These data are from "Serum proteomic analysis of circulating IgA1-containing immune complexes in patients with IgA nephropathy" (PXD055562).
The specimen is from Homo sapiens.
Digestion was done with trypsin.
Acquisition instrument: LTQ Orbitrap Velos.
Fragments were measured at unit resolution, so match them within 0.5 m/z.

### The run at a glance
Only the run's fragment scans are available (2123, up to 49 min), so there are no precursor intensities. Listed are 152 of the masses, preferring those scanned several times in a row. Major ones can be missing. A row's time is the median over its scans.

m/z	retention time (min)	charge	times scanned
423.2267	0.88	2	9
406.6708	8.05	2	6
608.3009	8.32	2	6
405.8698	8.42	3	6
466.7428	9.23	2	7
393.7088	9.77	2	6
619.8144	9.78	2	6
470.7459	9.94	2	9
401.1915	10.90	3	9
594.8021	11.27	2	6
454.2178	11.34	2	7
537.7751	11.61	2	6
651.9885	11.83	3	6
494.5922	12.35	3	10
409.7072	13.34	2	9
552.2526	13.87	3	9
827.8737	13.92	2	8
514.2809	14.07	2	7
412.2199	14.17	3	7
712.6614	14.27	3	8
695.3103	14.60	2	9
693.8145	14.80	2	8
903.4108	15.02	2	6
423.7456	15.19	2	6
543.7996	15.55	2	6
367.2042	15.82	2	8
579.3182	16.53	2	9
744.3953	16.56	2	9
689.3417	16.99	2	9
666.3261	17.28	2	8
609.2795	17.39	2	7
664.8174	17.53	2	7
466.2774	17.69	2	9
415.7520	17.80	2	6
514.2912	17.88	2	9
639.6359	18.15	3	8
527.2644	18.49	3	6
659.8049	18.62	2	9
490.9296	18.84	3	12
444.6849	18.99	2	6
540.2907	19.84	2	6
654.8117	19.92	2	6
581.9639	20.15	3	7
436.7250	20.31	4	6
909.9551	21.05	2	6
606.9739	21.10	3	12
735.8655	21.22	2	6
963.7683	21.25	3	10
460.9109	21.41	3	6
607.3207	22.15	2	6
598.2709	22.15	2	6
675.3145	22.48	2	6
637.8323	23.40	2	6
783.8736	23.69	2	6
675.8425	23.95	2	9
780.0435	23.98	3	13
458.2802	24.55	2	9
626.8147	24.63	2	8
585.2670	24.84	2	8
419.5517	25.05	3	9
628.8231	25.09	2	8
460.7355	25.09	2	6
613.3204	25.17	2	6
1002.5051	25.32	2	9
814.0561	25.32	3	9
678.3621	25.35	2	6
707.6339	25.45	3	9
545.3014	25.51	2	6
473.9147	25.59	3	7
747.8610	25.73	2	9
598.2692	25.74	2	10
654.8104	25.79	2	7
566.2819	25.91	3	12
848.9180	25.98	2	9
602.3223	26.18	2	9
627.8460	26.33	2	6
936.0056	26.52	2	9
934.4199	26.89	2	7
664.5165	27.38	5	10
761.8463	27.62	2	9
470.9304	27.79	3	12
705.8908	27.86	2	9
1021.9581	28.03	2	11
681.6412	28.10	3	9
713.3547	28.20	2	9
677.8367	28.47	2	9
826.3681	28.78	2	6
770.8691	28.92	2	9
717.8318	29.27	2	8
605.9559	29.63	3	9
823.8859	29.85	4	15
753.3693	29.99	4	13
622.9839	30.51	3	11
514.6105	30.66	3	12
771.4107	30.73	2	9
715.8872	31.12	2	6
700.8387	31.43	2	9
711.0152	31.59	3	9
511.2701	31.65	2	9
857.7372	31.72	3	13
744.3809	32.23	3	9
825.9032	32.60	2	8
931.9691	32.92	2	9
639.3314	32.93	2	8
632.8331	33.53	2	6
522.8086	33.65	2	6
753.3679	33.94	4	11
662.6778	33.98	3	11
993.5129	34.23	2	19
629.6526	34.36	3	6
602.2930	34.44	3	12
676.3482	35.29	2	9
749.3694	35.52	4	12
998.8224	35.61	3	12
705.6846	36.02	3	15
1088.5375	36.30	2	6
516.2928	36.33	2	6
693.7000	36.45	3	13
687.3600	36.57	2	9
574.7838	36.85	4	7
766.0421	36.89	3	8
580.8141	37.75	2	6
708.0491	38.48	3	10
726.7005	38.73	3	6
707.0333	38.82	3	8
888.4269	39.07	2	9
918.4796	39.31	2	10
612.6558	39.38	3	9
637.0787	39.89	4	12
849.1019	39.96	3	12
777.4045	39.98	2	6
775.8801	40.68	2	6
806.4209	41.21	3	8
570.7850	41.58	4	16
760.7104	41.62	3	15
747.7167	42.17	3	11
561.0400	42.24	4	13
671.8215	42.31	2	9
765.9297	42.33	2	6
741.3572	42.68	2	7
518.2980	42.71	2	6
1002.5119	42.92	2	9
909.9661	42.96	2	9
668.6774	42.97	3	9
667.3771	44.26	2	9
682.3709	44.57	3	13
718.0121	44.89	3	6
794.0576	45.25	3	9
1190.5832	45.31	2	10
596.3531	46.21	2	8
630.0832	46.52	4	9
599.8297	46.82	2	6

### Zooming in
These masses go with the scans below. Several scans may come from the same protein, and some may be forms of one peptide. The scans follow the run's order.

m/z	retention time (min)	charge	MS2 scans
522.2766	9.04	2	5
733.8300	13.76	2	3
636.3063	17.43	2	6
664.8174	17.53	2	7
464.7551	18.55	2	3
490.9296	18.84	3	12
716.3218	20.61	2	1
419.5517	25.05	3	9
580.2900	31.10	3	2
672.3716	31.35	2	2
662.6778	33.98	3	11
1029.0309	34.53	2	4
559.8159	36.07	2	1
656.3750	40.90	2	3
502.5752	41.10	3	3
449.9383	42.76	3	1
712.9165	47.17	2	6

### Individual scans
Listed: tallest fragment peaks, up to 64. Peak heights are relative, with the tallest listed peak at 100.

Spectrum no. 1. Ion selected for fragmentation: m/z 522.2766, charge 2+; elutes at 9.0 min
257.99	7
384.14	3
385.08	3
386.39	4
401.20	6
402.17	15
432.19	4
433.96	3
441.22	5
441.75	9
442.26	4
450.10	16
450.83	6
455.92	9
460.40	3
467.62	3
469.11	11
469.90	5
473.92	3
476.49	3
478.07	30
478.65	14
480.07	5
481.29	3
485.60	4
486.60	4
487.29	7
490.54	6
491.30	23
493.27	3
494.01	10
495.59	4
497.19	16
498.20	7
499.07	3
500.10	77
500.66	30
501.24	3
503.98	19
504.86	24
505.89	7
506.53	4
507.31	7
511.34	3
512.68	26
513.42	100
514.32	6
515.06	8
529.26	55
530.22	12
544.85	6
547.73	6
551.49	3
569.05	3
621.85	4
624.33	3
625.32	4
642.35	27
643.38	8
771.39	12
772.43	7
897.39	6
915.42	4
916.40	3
Likeliest peptide: GSQELPREK [99%]
From: Immunoglobulin heavy constant alpha 1 (IGHA1, P01876) (or a close relative)
Interpreted peaks:
ion	m/z
y3	432.19
y4	529.26
y5	642.35
y6	771.39
y8^2+	494.01
b4	402.17
b5	515.06
b8	897.39
y4-H2O	511.34
y5-H2O	624.33
y5-NH3	625.32
b4-H2O	384.14
b4-NH3	385.08
b5-H2O	497.19
precursor-H2O^2+	513.42
y4 isotope	530.22
y5 isotope	643.38
y6 isotope	772.43

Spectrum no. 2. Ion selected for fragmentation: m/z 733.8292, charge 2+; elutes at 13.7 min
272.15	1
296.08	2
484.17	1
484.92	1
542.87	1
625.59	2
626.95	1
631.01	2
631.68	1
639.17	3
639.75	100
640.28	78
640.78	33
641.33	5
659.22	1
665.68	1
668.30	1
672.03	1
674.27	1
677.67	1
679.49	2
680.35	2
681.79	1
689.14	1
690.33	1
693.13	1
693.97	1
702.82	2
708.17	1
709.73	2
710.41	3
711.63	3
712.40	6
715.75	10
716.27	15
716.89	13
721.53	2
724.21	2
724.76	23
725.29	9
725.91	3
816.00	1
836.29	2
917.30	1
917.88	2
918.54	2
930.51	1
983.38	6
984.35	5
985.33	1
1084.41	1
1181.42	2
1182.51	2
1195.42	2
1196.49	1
Likeliest peptide: STPPTPSPSCCHPR [99%]
From: Immunoglobulin heavy constant alpha 1 (IGHA1, P01876)
Interpreted peaks:
ion	m/z
y9	983.38
y11	1181.42
y12^2+	639.75
precursor-H2O^2+	724.76

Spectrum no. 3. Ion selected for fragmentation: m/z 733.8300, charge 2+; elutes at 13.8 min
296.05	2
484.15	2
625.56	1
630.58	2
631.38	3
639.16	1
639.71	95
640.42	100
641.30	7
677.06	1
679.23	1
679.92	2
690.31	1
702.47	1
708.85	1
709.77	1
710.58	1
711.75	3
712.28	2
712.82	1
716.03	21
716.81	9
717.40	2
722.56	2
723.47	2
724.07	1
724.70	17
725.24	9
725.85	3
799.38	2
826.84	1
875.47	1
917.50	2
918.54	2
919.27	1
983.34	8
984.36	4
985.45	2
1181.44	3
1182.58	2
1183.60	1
Same precursor as scan 2 and at about the same time. The peaks in common include scan 2's y9, y11 and y12^2+.
Likeliest peptide: STPPTPSPSCCHPR [85%]; else other [15%]
From: Immunoglobulin heavy constant alpha 1 (IGHA1, P01876)
Interpreted peaks:
ion	m/z
y9	983.34
y11	1181.44
y12^2+	639.71
precursor-H2O^2+	724.70
y9 isotope	984.36
y11 isotope	1182.58

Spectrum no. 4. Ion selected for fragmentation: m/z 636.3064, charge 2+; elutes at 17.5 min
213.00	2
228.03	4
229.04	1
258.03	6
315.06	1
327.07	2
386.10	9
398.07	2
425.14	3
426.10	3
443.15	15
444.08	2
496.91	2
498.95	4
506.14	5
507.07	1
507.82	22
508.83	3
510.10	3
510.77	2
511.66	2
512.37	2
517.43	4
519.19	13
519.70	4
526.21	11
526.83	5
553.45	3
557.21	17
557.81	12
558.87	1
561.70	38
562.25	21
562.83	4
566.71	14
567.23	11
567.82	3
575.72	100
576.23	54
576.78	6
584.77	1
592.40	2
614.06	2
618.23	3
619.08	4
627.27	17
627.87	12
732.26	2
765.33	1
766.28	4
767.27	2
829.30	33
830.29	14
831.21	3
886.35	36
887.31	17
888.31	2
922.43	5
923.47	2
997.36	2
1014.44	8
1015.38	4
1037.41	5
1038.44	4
Likeliest peptide: SAVQGPPERDLC [99%]
From: Immunoglobulin heavy constant alpha 1 (IGHA1, P01876) (or a close relative)
Interpreted peaks:
ion	m/z
y4	506.14
y7	829.30
y8	886.35
y9	1014.44
y9^2+	507.82
y10^2+	557.21
b3	258.03
b4	386.10
b5	443.15
b8	766.28
b9	922.43
b10	1037.41
b10^2+	519.19
b11^2+	575.72
y5-NH3	618.23
b5-H2O	425.14
b5-NH3	426.10
precursor-H2O^2+	627.27
b5 isotope	444.08
y4 isotope	507.07
b8 isotope	767.27
y7 isotope	830.29
y8 isotope	887.31
b9 isotope	923.47
y9 isotope	1015.38
b10 isotope	1038.44

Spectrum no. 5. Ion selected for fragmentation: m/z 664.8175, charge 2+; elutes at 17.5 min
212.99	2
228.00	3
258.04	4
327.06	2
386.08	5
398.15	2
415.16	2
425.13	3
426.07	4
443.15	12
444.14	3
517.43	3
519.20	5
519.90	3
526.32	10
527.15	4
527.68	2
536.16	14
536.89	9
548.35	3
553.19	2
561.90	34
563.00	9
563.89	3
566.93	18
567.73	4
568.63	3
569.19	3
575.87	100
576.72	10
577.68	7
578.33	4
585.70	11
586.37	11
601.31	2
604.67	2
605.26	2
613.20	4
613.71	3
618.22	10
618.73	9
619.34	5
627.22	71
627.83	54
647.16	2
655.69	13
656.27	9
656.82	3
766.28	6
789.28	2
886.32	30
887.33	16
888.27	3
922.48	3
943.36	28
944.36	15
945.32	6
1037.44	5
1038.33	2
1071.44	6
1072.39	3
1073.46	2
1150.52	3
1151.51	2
Against scan 4, this peptide measures about 57.02 Da heavier. Shared peaks include scan 4's b3, b5, b8, b9, b10 and b11^2+. Moved by the same mass, divided by the ion's charge: scan 4's y7 to 886.32 (y8 here), y8 to 943.36 (y9 here), y9 to 1071.44 (y10 here), y9^2+ to 536.16 (y10^2+ here), y10^2+ to 585.70 (y11^2+ here).
Likeliest peptide: SAVQGPPERDLCG [99%]
From: Immunoglobulin heavy constant alpha 1 (IGHA1, P01876) (or a close relative)
Interpreted peaks:
ion	m/z
y7	789.28
y8	886.32
y9	943.36
y10	1071.44
y10^2+	536.16
y11^2+	585.70
b3	258.04
b5	443.15
b8	766.28
b9	922.48
b10	1037.44
b11	1150.52
b11^2+	575.87
b12^2+	627.22
b5-H2O	425.13
b5-NH3	426.07
a5	415.16
precursor-H2O^2+	655.69
b5 isotope	444.14
y8 isotope	887.33
y9 isotope	944.36
b10 isotope	1038.33
y10 isotope	1072.39
b11 isotope	1151.51

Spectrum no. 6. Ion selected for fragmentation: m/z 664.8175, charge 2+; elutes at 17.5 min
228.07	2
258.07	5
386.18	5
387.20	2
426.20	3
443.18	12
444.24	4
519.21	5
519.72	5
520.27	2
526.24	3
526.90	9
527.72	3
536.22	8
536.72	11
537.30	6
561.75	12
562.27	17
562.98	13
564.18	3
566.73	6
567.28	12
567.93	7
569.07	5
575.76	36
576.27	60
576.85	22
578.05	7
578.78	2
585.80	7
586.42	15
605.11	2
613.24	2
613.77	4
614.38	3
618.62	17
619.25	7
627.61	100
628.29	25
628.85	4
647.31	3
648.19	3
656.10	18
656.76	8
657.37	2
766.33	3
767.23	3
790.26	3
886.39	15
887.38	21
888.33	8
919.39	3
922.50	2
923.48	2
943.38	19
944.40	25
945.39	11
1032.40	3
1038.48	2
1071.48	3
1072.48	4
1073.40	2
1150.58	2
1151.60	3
The same precursor as scan 5 and at about the same time. Shared peaks include that scan's b9, b11, b11^2+, b12^2+, y8, y9, y10 and y11^2+.
Likeliest peptide: SAVQGPPERDLCG [99%]
From: Immunoglobulin heavy constant alpha 1 (IGHA1, P01876) (or a close relative)
Interpreted peaks:
ion	m/z
y5	562.98
y8	886.39
y9	943.38
y10	1071.48
y10^2+	536.72
y11^2+	585.80
b3	258.07
b4	386.18
b5	443.18
b8	766.33
b9	922.50
b11	1150.58
b11^2+	576.27
b12^2+	627.61
b5-NH3	426.20
b7-H2O	619.25
precursor-H2O^2+	656.10
b5 isotope	444.24
y5 isotope	564.18

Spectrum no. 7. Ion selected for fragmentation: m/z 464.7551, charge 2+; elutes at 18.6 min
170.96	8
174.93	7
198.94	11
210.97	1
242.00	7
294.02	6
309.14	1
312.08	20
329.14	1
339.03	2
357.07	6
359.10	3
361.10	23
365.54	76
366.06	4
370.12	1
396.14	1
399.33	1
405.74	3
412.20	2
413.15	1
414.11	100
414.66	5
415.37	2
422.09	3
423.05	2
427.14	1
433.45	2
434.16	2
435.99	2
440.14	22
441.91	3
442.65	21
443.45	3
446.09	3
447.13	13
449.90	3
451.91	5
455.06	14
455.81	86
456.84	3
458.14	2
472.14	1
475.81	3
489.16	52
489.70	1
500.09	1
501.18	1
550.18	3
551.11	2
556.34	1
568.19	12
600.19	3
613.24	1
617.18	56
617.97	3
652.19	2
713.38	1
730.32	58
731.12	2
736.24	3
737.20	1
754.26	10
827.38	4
Likeliest peptide: TPLQQWR [99%]
From: Immunoglobulin delta heavy chain (P0DOX3) (or a close relative)
Interpreted peaks:
ion	m/z
y1	174.93
y2	361.10
y3	489.16
y4	617.18
y5	730.32
y5^2+	365.54
y6	827.38
y6^2+	414.11
b2	198.94
b3	312.08
b4	440.14
b5	568.19
b6	754.26
y4-NH3	600.19
b3-H2O	294.02
b4-H2O	422.09
b5-H2O	550.18
b6-H2O	736.24
a2	170.96
precursor-H2O^2+	455.81

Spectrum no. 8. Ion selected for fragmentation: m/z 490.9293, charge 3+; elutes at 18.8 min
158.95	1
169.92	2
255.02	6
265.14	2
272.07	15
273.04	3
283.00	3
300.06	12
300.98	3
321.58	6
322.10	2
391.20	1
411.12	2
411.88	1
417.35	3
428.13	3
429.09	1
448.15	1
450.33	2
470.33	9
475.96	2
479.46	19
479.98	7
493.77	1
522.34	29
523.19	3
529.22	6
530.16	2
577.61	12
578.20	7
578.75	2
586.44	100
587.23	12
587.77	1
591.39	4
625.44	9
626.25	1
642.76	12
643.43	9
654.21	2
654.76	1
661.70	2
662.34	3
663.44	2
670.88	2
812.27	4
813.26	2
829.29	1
Likeliest peptide: WLQGSQELPREK [99%]
From: Immunoglobulin heavy constant alpha 1 (IGHA1, P01876) (or a close relative)
Interpreted peaks:
ion	m/z
y4	529.22
y5^2+	321.58
y9^2+	522.34
y10^2+	586.44
y11^2+	642.76
b2	300.06
b3	428.13
y5-NH3	625.44
b7-NH3	812.27
a2	272.07
y10-H2O^2+ or y10-NH3^2+	577.61
b3 isotope	429.09
y4 isotope	530.16
y5-NH3 isotope	626.25
b7-NH3 isotope	813.26

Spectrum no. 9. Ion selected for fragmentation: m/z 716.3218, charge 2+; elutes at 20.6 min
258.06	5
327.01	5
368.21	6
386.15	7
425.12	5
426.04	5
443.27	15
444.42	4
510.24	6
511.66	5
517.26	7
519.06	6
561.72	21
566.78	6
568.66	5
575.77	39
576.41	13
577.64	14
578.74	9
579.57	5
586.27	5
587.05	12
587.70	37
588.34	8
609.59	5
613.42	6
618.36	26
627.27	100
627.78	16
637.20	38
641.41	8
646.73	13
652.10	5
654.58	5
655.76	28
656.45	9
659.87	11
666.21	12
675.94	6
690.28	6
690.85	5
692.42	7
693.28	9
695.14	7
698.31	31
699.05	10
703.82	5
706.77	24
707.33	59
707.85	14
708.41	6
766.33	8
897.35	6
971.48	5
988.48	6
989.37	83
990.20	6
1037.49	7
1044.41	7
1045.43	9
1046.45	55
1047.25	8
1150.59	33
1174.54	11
Against scan 5, the neutral mass is about 103.01 Da heavier. The peaks in common include scan 5's b3, b5, b8, b10, b11, b11^2+ and b12^2+. Moved by the same mass, divided by the ion's charge: that scan's y8 to 989.37 (y9 here), y9 to 1046.45 (y10 here), y10 to 1174.54 (y11 here), y10^2+ to 587.70 (y11^2+ here).
Likeliest peptide: SAVQGPPERDLCGC [99%]
From: Immunoglobulin heavy constant alpha 1 (IGHA1, P01876) (or a close relative)
Interpreted peaks:
ion	m/z
y5	510.24
y6	666.21
y9	989.37
y10	1046.45
y11	1174.54
y11^2+	587.70
b3	258.06
b4	386.15
b5	443.27
b8	766.33
b10	1037.49
b11	1150.59
b11^2+	575.77
b12^2+	627.27
b13^2+	655.76
y9-H2O	971.48
b4-H2O	368.21
y12^2+ or b7	637.20
precursor-H2O^2+	707.33
b5 isotope	444.42
y9 isotope	990.20

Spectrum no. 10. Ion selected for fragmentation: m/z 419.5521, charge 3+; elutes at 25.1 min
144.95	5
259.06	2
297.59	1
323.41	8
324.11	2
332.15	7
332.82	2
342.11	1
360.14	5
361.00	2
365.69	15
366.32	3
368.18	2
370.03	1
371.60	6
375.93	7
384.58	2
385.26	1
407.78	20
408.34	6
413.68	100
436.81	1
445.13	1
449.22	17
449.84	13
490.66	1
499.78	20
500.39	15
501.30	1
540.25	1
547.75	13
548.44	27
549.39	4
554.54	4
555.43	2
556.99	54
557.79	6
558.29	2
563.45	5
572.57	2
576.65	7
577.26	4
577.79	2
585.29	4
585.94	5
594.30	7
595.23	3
Likeliest peptide: SGNTFRPEVHL [99%]
From: Immunoglobulin heavy constant alpha 1 (IGHA1, P01876) (or a close relative)
Interpreted peaks:
ion	m/z
y3	368.18
y5	594.30
y7^2+	449.22
y8^2+	499.78
y9^2+	556.99
y10^2+	585.29
b2	144.95
b3	259.06
b4	360.14
b10^2+	563.45
y9-H2O^2+	547.75
y9-H2O^3+	365.69
precursor-H2O^3+	413.68
b4 isotope	361.00
y5 isotope	595.23

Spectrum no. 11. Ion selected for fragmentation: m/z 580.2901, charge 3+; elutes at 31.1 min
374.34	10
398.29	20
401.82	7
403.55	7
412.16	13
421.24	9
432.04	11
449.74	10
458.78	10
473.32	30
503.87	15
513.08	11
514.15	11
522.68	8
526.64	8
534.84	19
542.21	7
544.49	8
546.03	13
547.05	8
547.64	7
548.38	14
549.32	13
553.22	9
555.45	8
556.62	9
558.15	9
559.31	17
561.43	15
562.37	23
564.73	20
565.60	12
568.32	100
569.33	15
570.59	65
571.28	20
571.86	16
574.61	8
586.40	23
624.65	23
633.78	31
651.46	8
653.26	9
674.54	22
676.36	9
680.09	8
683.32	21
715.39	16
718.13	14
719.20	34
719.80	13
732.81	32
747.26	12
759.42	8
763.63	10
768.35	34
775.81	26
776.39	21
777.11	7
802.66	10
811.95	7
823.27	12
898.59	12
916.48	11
Likeliest peptide: NFHNYFGGSEIVVAGK [99%]
From: Inter-alpha-trypsin inhibitor heavy chain H2 (ITIH2, P19823)
Interpreted peaks:
ion	m/z
y4	374.34
y5	473.32
y6	586.40
y7	715.39
y8^2+	401.82
y10	916.48
y10^2+	458.78
b5	676.36
b6	823.27
b11^2+	633.78
b12^2+	683.32
b13^2+	732.81
b14^2+	768.35
b4 or b9^2+	513.08
y6-H2O or b10-H2O^2+	568.32
precursor-H2O^3+	574.61

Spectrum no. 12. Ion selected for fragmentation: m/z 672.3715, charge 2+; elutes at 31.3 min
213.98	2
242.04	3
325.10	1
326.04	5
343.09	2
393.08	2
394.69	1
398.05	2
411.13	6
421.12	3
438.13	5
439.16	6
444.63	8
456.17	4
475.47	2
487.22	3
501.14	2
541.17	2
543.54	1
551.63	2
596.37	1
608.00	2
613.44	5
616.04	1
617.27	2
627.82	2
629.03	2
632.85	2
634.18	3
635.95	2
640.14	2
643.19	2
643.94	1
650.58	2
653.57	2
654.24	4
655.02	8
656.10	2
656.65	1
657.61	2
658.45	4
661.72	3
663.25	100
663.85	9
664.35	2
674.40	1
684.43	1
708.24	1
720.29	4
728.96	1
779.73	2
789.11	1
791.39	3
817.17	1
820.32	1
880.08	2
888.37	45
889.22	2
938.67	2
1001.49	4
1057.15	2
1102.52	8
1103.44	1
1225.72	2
Likeliest peptide: QLTLPATQCLAGK [99%]
From: Immunoglobulin heavy constant alpha 1 (IGHA1, P01876)
Interpreted peaks:
ion	m/z
y7	720.29
y8	791.39
y9	888.37
y9^2+	444.63
y10	1001.49
y11	1102.52
b2	242.04
b4	456.17
b3-NH3	326.04
b4-H2O	438.13
b4-NH3	439.16
precursor-H2O^2+	663.25
y9 isotope	889.22
y11 isotope	1103.44

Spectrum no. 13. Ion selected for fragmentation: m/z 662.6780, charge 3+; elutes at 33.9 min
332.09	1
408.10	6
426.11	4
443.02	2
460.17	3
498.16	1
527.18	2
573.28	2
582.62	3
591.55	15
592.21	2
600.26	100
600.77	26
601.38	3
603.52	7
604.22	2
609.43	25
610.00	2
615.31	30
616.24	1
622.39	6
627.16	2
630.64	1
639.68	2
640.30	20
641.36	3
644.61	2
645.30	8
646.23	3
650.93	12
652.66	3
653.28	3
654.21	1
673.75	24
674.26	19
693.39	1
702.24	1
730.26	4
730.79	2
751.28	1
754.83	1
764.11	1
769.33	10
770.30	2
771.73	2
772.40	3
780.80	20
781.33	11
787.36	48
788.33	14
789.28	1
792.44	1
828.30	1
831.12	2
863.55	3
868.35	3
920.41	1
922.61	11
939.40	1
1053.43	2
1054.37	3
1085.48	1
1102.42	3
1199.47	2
Likeliest peptide: AAPSVTLFPPSSEELQANK [99%]
From: Immunoglobulin lambda constant 2 (IGLC2, P0DOY2) (or a close relative)
Interpreted peaks:
ion	m/z
y4	460.17
y10	1102.42
y11^2+	600.26
y12^2+	673.75
y13^2+	730.26
y14^2+	780.80
y17^2+	922.61
b5	426.11
b6	527.18
b7	640.30
b8	787.36
b17^2+	863.55
b5-H2O	408.10
b7-H2O	622.39
b8-H2O	769.33
y11-H2O^2+ or y11-NH3^2+	591.55
b7 isotope	641.36
b8-H2O isotope	770.30
b8 isotope	788.33

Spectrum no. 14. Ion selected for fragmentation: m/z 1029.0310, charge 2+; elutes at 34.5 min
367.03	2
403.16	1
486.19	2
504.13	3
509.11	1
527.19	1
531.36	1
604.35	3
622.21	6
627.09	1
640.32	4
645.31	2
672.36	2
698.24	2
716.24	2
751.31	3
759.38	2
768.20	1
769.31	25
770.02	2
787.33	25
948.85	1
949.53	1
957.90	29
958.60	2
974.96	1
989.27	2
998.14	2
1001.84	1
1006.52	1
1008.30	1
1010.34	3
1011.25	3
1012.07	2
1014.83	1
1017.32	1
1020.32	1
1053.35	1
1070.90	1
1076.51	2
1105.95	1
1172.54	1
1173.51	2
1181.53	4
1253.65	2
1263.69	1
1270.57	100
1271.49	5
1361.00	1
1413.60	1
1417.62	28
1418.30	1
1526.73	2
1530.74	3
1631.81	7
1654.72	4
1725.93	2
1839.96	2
Against scan 13, the neutral mass is about 71.04 Da heavier. Shared peaks include that scan's b7 and b8. Shifted by that mass, divided by the ion's charge: scan 13's y17^2+ to 957.90 (y18^2+ here).
Likeliest peptide: AAPSVTLFPPSSEELQANKA [99%]
From: Immunoglobulin lambda constant 2 (IGLC2, P0DOY2) (or a close relative)
Interpreted peaks:
ion	m/z
y4	403.16
y12	1270.57
y13	1417.62
y14	1530.74
y15	1631.81
y18^2+	957.90
b7	640.32
b8	787.33
b14	1413.60
b15	1526.73
b16	1654.72
b17	1725.93
b7-H2O	622.21
b8-H2O	769.31
a8	759.38
y12 isotope	1271.49

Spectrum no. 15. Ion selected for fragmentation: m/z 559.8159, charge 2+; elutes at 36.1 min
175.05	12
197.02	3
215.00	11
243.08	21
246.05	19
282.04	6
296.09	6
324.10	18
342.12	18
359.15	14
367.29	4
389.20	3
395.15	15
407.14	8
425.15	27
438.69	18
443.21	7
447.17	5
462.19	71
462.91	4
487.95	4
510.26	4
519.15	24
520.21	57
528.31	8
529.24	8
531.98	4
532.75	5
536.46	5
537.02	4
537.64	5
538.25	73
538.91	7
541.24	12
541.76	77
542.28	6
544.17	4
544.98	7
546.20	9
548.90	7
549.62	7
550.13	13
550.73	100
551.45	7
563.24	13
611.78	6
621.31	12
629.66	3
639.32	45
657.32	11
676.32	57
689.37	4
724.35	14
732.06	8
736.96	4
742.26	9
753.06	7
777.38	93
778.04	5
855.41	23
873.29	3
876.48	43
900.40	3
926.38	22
Likeliest peptide: ELVTLTCLAR [99%]
From: Immunoglobulin heavy constant alpha 1 (IGHA1, P01876) (or a close relative)
Interpreted peaks:
ion	m/z
y1	175.05
y2	246.05
y3	359.15
y4	462.19
y5	563.24
y6	676.32
y7	777.38
y7^2+	389.20
y8	876.48
y8^2+	438.69
b2	243.08
b3	342.12
b4	443.21
b6	657.32
b8	873.29
y5-NH3	546.20
b3-H2O	324.10
b4-H2O	425.15
b5-H2O	538.25
b6-H2O	639.32
b7-H2O	742.26
b8-H2O	855.41
b9-H2O	926.38
a2	215.00
a5	528.31
precursor-H2O^2+	550.73

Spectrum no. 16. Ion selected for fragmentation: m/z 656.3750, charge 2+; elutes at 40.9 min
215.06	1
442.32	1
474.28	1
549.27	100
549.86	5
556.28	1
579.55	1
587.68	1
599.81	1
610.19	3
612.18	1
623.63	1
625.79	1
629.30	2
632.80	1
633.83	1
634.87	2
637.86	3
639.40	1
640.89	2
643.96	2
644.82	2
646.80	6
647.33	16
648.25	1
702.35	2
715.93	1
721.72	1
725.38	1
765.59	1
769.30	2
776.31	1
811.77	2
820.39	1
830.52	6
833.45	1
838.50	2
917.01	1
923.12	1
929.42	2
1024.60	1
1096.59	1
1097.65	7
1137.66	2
Likeliest peptide: LTPAVQDLWLR [99%]
From: Immunoglobulin delta heavy chain (P0DOX3) (or a close relative)
Interpreted peaks:
ion	m/z
y5	702.35
y6	830.52
y9	1097.65
y9^2+	549.27
b6	610.19
precursor-H2O^2+	647.33

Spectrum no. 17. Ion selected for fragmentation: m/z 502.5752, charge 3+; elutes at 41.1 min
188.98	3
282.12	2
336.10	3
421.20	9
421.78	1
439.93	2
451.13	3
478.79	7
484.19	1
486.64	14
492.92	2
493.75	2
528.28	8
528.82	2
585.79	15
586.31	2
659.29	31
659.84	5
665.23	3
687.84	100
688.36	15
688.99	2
Likeliest peptide: MGFDVDYDFLKR [99%]
From: Inter-alpha-trypsin inhibitor heavy chain H2 (ITIH2, P19823)
Interpreted peaks:
ion	m/z
y6^2+	421.20
y7^2+	478.79
y8^2+	528.28
y9^2+	585.79
y10^2+	659.29
y10^3+	439.93
y11^2+	687.84
b2	188.98
b3	336.10
b4	451.13
b6	665.23

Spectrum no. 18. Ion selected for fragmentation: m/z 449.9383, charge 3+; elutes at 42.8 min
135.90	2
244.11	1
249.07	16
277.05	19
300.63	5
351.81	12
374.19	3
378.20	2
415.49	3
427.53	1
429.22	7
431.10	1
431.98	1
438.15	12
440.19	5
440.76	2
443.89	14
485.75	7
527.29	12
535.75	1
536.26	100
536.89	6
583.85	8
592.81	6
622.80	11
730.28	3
Likeliest peptide: YLTIQELLAKR [99%]
From: Inter-alpha-trypsin inhibitor heavy chain H1 (ITIH1, P19827)
Interpreted peaks:
ion	m/z
y3	374.19
y5^2+	300.63
y7^2+	429.22
y8^2+	485.75
y9^2+	536.26
y10^2+	592.81
b2	277.05
b3	378.20
y9-H2O^2+	527.29
y10-H2O^2+	583.85
b6-H2O	730.28
a2	249.07
precursor-H2O^3+	443.89

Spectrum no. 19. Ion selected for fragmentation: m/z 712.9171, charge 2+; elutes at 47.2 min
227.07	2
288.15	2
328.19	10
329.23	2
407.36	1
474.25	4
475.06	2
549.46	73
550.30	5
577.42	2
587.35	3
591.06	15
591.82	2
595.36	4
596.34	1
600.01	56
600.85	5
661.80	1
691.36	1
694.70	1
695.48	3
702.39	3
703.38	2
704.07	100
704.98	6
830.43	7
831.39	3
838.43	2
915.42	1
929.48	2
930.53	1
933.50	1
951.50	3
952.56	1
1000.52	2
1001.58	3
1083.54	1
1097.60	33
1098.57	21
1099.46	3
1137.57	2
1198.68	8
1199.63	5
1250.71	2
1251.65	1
Compared with scan 16, this peptide measures about 113.08 Da heavier. Shared peaks include scan 16's y5, y6, y9 and y9^2+.
Likeliest peptide: LLTPAVQDLWLR [99%]
From: Immunoglobulin delta heavy chain (P0DOX3) (or a close relative)
Interpreted peaks:
ion	m/z
y2	288.15
y3	474.25
y4	587.35
y5	702.39
y6	830.43
y7	929.48
y8	1000.52
y9	1097.60
y9^2+	549.46
y10	1198.68
y10^2+	600.01
b2	227.07
b3	328.19
b6	595.36
b8	838.43
b9	951.50
b10	1137.57
b11	1250.71
y10-H2O^2+	591.06
b6-H2O	577.42
b9-H2O	933.50
a7	695.48
precursor-H2O^2+	704.07
y3 isotope	475.06
b6 isotope	596.34
y6 isotope	831.39
y7 isotope	930.53
b9 isotope	952.56
y9 isotope	1098.57
y10 isotope	1199.63
b11 isotope	1251.65

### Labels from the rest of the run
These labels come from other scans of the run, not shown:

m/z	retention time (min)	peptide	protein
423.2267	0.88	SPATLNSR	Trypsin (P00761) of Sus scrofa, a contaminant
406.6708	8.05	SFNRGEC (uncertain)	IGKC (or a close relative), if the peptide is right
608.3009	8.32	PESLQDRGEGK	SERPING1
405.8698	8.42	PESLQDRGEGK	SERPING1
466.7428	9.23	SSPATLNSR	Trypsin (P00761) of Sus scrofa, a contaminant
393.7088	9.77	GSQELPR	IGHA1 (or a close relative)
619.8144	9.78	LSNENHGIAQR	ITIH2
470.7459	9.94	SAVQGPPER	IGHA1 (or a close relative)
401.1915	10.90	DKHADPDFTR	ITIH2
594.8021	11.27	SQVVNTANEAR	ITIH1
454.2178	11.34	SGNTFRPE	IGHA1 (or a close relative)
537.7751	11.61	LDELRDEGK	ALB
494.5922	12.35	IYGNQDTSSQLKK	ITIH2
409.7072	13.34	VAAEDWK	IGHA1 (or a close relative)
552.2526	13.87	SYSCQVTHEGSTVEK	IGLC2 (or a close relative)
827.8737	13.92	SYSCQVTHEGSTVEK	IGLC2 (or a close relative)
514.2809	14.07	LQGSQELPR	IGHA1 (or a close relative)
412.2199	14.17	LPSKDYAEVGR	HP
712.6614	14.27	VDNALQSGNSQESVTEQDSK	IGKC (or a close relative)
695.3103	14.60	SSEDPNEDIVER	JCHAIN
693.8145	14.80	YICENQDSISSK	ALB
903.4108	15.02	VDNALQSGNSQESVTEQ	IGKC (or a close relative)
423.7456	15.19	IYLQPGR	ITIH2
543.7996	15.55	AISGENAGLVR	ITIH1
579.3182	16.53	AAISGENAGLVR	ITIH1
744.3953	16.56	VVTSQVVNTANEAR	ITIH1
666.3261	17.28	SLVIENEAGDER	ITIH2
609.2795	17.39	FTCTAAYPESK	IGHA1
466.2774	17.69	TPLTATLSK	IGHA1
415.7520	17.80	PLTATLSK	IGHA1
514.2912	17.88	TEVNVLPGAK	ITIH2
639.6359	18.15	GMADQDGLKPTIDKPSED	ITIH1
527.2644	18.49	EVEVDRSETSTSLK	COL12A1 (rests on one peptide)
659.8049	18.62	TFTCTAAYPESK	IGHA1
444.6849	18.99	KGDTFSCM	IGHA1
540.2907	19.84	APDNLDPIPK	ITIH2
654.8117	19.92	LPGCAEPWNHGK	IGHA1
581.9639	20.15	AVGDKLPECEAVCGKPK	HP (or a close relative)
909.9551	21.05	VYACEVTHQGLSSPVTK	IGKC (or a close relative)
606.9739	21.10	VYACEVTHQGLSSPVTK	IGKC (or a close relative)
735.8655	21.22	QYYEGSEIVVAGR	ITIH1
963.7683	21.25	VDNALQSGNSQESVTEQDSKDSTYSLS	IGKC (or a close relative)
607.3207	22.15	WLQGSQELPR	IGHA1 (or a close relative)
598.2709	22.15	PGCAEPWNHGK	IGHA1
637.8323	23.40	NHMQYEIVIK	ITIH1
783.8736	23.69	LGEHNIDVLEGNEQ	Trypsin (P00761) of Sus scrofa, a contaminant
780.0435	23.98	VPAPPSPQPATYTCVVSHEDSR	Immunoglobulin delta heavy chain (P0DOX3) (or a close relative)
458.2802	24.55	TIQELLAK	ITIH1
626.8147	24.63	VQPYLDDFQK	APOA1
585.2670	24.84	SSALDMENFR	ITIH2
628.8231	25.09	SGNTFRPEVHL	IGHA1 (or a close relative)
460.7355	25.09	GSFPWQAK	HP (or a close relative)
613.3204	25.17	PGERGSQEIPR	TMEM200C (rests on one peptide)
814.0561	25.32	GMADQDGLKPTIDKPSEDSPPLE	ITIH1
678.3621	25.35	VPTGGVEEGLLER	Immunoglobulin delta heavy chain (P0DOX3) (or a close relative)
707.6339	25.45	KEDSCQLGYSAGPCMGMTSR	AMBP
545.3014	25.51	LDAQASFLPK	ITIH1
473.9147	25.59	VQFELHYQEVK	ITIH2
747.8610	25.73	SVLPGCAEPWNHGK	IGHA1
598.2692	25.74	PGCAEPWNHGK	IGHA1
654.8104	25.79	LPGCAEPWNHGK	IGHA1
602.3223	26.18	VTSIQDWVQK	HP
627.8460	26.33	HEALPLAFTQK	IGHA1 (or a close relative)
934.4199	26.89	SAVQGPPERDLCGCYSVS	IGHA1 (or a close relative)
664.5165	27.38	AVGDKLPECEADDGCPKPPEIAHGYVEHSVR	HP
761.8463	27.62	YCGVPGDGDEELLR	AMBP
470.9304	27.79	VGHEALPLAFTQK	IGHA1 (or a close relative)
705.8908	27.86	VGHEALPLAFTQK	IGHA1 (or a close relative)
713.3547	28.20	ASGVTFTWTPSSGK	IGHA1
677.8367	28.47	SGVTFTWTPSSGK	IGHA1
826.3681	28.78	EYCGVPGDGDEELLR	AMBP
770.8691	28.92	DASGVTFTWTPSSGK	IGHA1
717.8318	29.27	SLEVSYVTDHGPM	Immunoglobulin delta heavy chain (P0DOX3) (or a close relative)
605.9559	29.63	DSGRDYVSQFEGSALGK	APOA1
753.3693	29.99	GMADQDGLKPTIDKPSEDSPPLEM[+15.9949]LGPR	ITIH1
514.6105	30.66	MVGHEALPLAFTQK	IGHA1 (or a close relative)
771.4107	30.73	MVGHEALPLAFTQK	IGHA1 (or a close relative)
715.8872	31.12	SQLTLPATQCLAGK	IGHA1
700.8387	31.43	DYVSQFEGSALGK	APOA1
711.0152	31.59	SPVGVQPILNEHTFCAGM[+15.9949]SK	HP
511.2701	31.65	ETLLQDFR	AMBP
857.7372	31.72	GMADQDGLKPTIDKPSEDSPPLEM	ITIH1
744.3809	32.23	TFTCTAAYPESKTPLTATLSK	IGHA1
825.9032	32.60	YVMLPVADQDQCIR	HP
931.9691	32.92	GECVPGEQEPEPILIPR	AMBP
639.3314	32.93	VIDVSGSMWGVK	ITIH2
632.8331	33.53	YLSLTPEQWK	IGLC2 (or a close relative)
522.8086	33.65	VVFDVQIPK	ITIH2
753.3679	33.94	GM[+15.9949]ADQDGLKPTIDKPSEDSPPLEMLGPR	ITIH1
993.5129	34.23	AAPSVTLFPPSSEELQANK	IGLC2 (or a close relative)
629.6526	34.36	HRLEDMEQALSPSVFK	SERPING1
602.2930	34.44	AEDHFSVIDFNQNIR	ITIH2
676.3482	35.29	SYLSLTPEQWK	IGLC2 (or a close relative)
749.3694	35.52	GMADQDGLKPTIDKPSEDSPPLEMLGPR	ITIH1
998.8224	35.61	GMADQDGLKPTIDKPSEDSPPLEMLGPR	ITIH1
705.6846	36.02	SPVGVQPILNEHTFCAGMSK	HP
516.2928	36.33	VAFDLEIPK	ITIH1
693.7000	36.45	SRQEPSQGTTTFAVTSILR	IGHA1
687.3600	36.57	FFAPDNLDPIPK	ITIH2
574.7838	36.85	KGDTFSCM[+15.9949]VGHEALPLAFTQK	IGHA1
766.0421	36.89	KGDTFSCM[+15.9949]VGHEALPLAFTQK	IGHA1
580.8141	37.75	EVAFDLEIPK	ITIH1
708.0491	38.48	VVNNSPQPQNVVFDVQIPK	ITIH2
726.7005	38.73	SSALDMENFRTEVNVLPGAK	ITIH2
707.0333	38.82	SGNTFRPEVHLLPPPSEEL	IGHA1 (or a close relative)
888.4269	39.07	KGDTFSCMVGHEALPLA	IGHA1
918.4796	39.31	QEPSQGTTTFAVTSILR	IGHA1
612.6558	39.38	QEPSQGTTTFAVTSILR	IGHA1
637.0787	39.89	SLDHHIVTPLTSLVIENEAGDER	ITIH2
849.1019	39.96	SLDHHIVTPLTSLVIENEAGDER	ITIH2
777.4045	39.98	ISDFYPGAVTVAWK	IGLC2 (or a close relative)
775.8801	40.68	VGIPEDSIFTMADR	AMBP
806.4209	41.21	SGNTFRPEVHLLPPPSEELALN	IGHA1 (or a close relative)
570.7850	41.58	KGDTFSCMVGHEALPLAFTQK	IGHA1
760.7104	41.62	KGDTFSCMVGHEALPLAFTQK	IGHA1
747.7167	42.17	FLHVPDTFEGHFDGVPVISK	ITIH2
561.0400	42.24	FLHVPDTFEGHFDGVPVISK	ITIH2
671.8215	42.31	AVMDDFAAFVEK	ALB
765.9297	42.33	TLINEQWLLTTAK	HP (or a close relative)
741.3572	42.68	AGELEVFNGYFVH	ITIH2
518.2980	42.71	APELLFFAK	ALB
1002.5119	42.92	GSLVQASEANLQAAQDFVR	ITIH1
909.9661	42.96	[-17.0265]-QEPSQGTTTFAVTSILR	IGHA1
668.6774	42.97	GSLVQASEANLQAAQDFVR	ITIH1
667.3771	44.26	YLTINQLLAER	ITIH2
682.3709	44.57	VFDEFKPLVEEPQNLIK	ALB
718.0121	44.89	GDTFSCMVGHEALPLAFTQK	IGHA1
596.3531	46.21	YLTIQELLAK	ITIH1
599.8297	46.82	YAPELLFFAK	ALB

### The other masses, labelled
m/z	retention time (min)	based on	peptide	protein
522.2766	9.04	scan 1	GSQELPREK	IGHA1 (or a close relative)
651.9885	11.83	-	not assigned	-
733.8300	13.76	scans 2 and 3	STPPTPSPSCCHPR	IGHA1
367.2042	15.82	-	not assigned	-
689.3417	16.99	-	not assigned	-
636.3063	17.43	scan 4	SAVQGPPERDLC	IGHA1 (or a close relative)
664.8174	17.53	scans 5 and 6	SAVQGPPERDLCG	IGHA1 (or a close relative)
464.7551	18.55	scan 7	TPLQQWR	Immunoglobulin delta heavy chain (P0DOX3) (or a close relative)
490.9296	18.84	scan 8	WLQGSQELPREK	IGHA1 (or a close relative)
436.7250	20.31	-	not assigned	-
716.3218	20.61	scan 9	SAVQGPPERDLCGC	IGHA1 (or a close relative)
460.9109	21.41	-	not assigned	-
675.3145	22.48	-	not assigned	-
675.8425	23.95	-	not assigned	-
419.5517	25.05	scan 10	SGNTFRPEVHL	IGHA1 (or a close relative)
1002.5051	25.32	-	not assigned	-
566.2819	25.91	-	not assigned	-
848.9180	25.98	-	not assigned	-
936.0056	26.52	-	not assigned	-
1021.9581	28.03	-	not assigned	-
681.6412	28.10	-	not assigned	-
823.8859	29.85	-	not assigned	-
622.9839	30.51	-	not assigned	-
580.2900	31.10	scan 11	NFHNYFGGSEIVVAGK	ITIH2
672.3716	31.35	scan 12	QLTLPATQCLAGK	IGHA1
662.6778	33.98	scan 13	AAPSVTLFPPSSEELQANK	IGLC2 (or a close relative)
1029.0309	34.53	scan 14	AAPSVTLFPPSSEELQANKA	IGLC2 (or a close relative)
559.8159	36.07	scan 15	ELVTLTCLAR	IGHA1 (or a close relative)
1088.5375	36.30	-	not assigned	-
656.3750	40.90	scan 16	LTPAVQDLWLR	Immunoglobulin delta heavy chain (P0DOX3) (or a close relative)
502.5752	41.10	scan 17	MGFDVDYDFLKR	ITIH2
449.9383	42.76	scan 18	YLTIQELLAKR	ITIH1
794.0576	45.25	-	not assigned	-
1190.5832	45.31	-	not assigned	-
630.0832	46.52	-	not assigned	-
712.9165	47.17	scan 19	LLTPAVQDLWLR	Immunoglobulin delta heavy chain (P0DOX3) (or a close relative)

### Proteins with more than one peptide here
- Scans 1, 2, 3, 4, 5, 6, 8, 9, 10, 12 and 15: 9 peptides of Immunoglobulin heavy constant alpha 1 (IGHA1, P01876). These scans cover residues 69-81, 113-126, 169-182, 222-232, 244-253 and 264-275 of its 398 residues. 7 of the peptides could also come from a close relative.
- Scans 7, 16 and 19: 3 peptides of Immunoglobulin delta heavy chain (P0DOX3). These scans cover residues 201-207 and 301-312 of its 512 residues. Each could also come from a close relative.
- Scans 11 and 17: 2 peptides of Inter-alpha-trypsin inhibitor heavy chain H2 (ITIH2, P19823). These scans cover residues 453-464 and 517-532 of its 946 residues.
- Scans 13 and 14: 2 peptides of Immunoglobulin lambda constant 2 (IGLC2, P0DOY2). These scans cover residues 5-24 of its 106 residues. Each could also come from a close relative.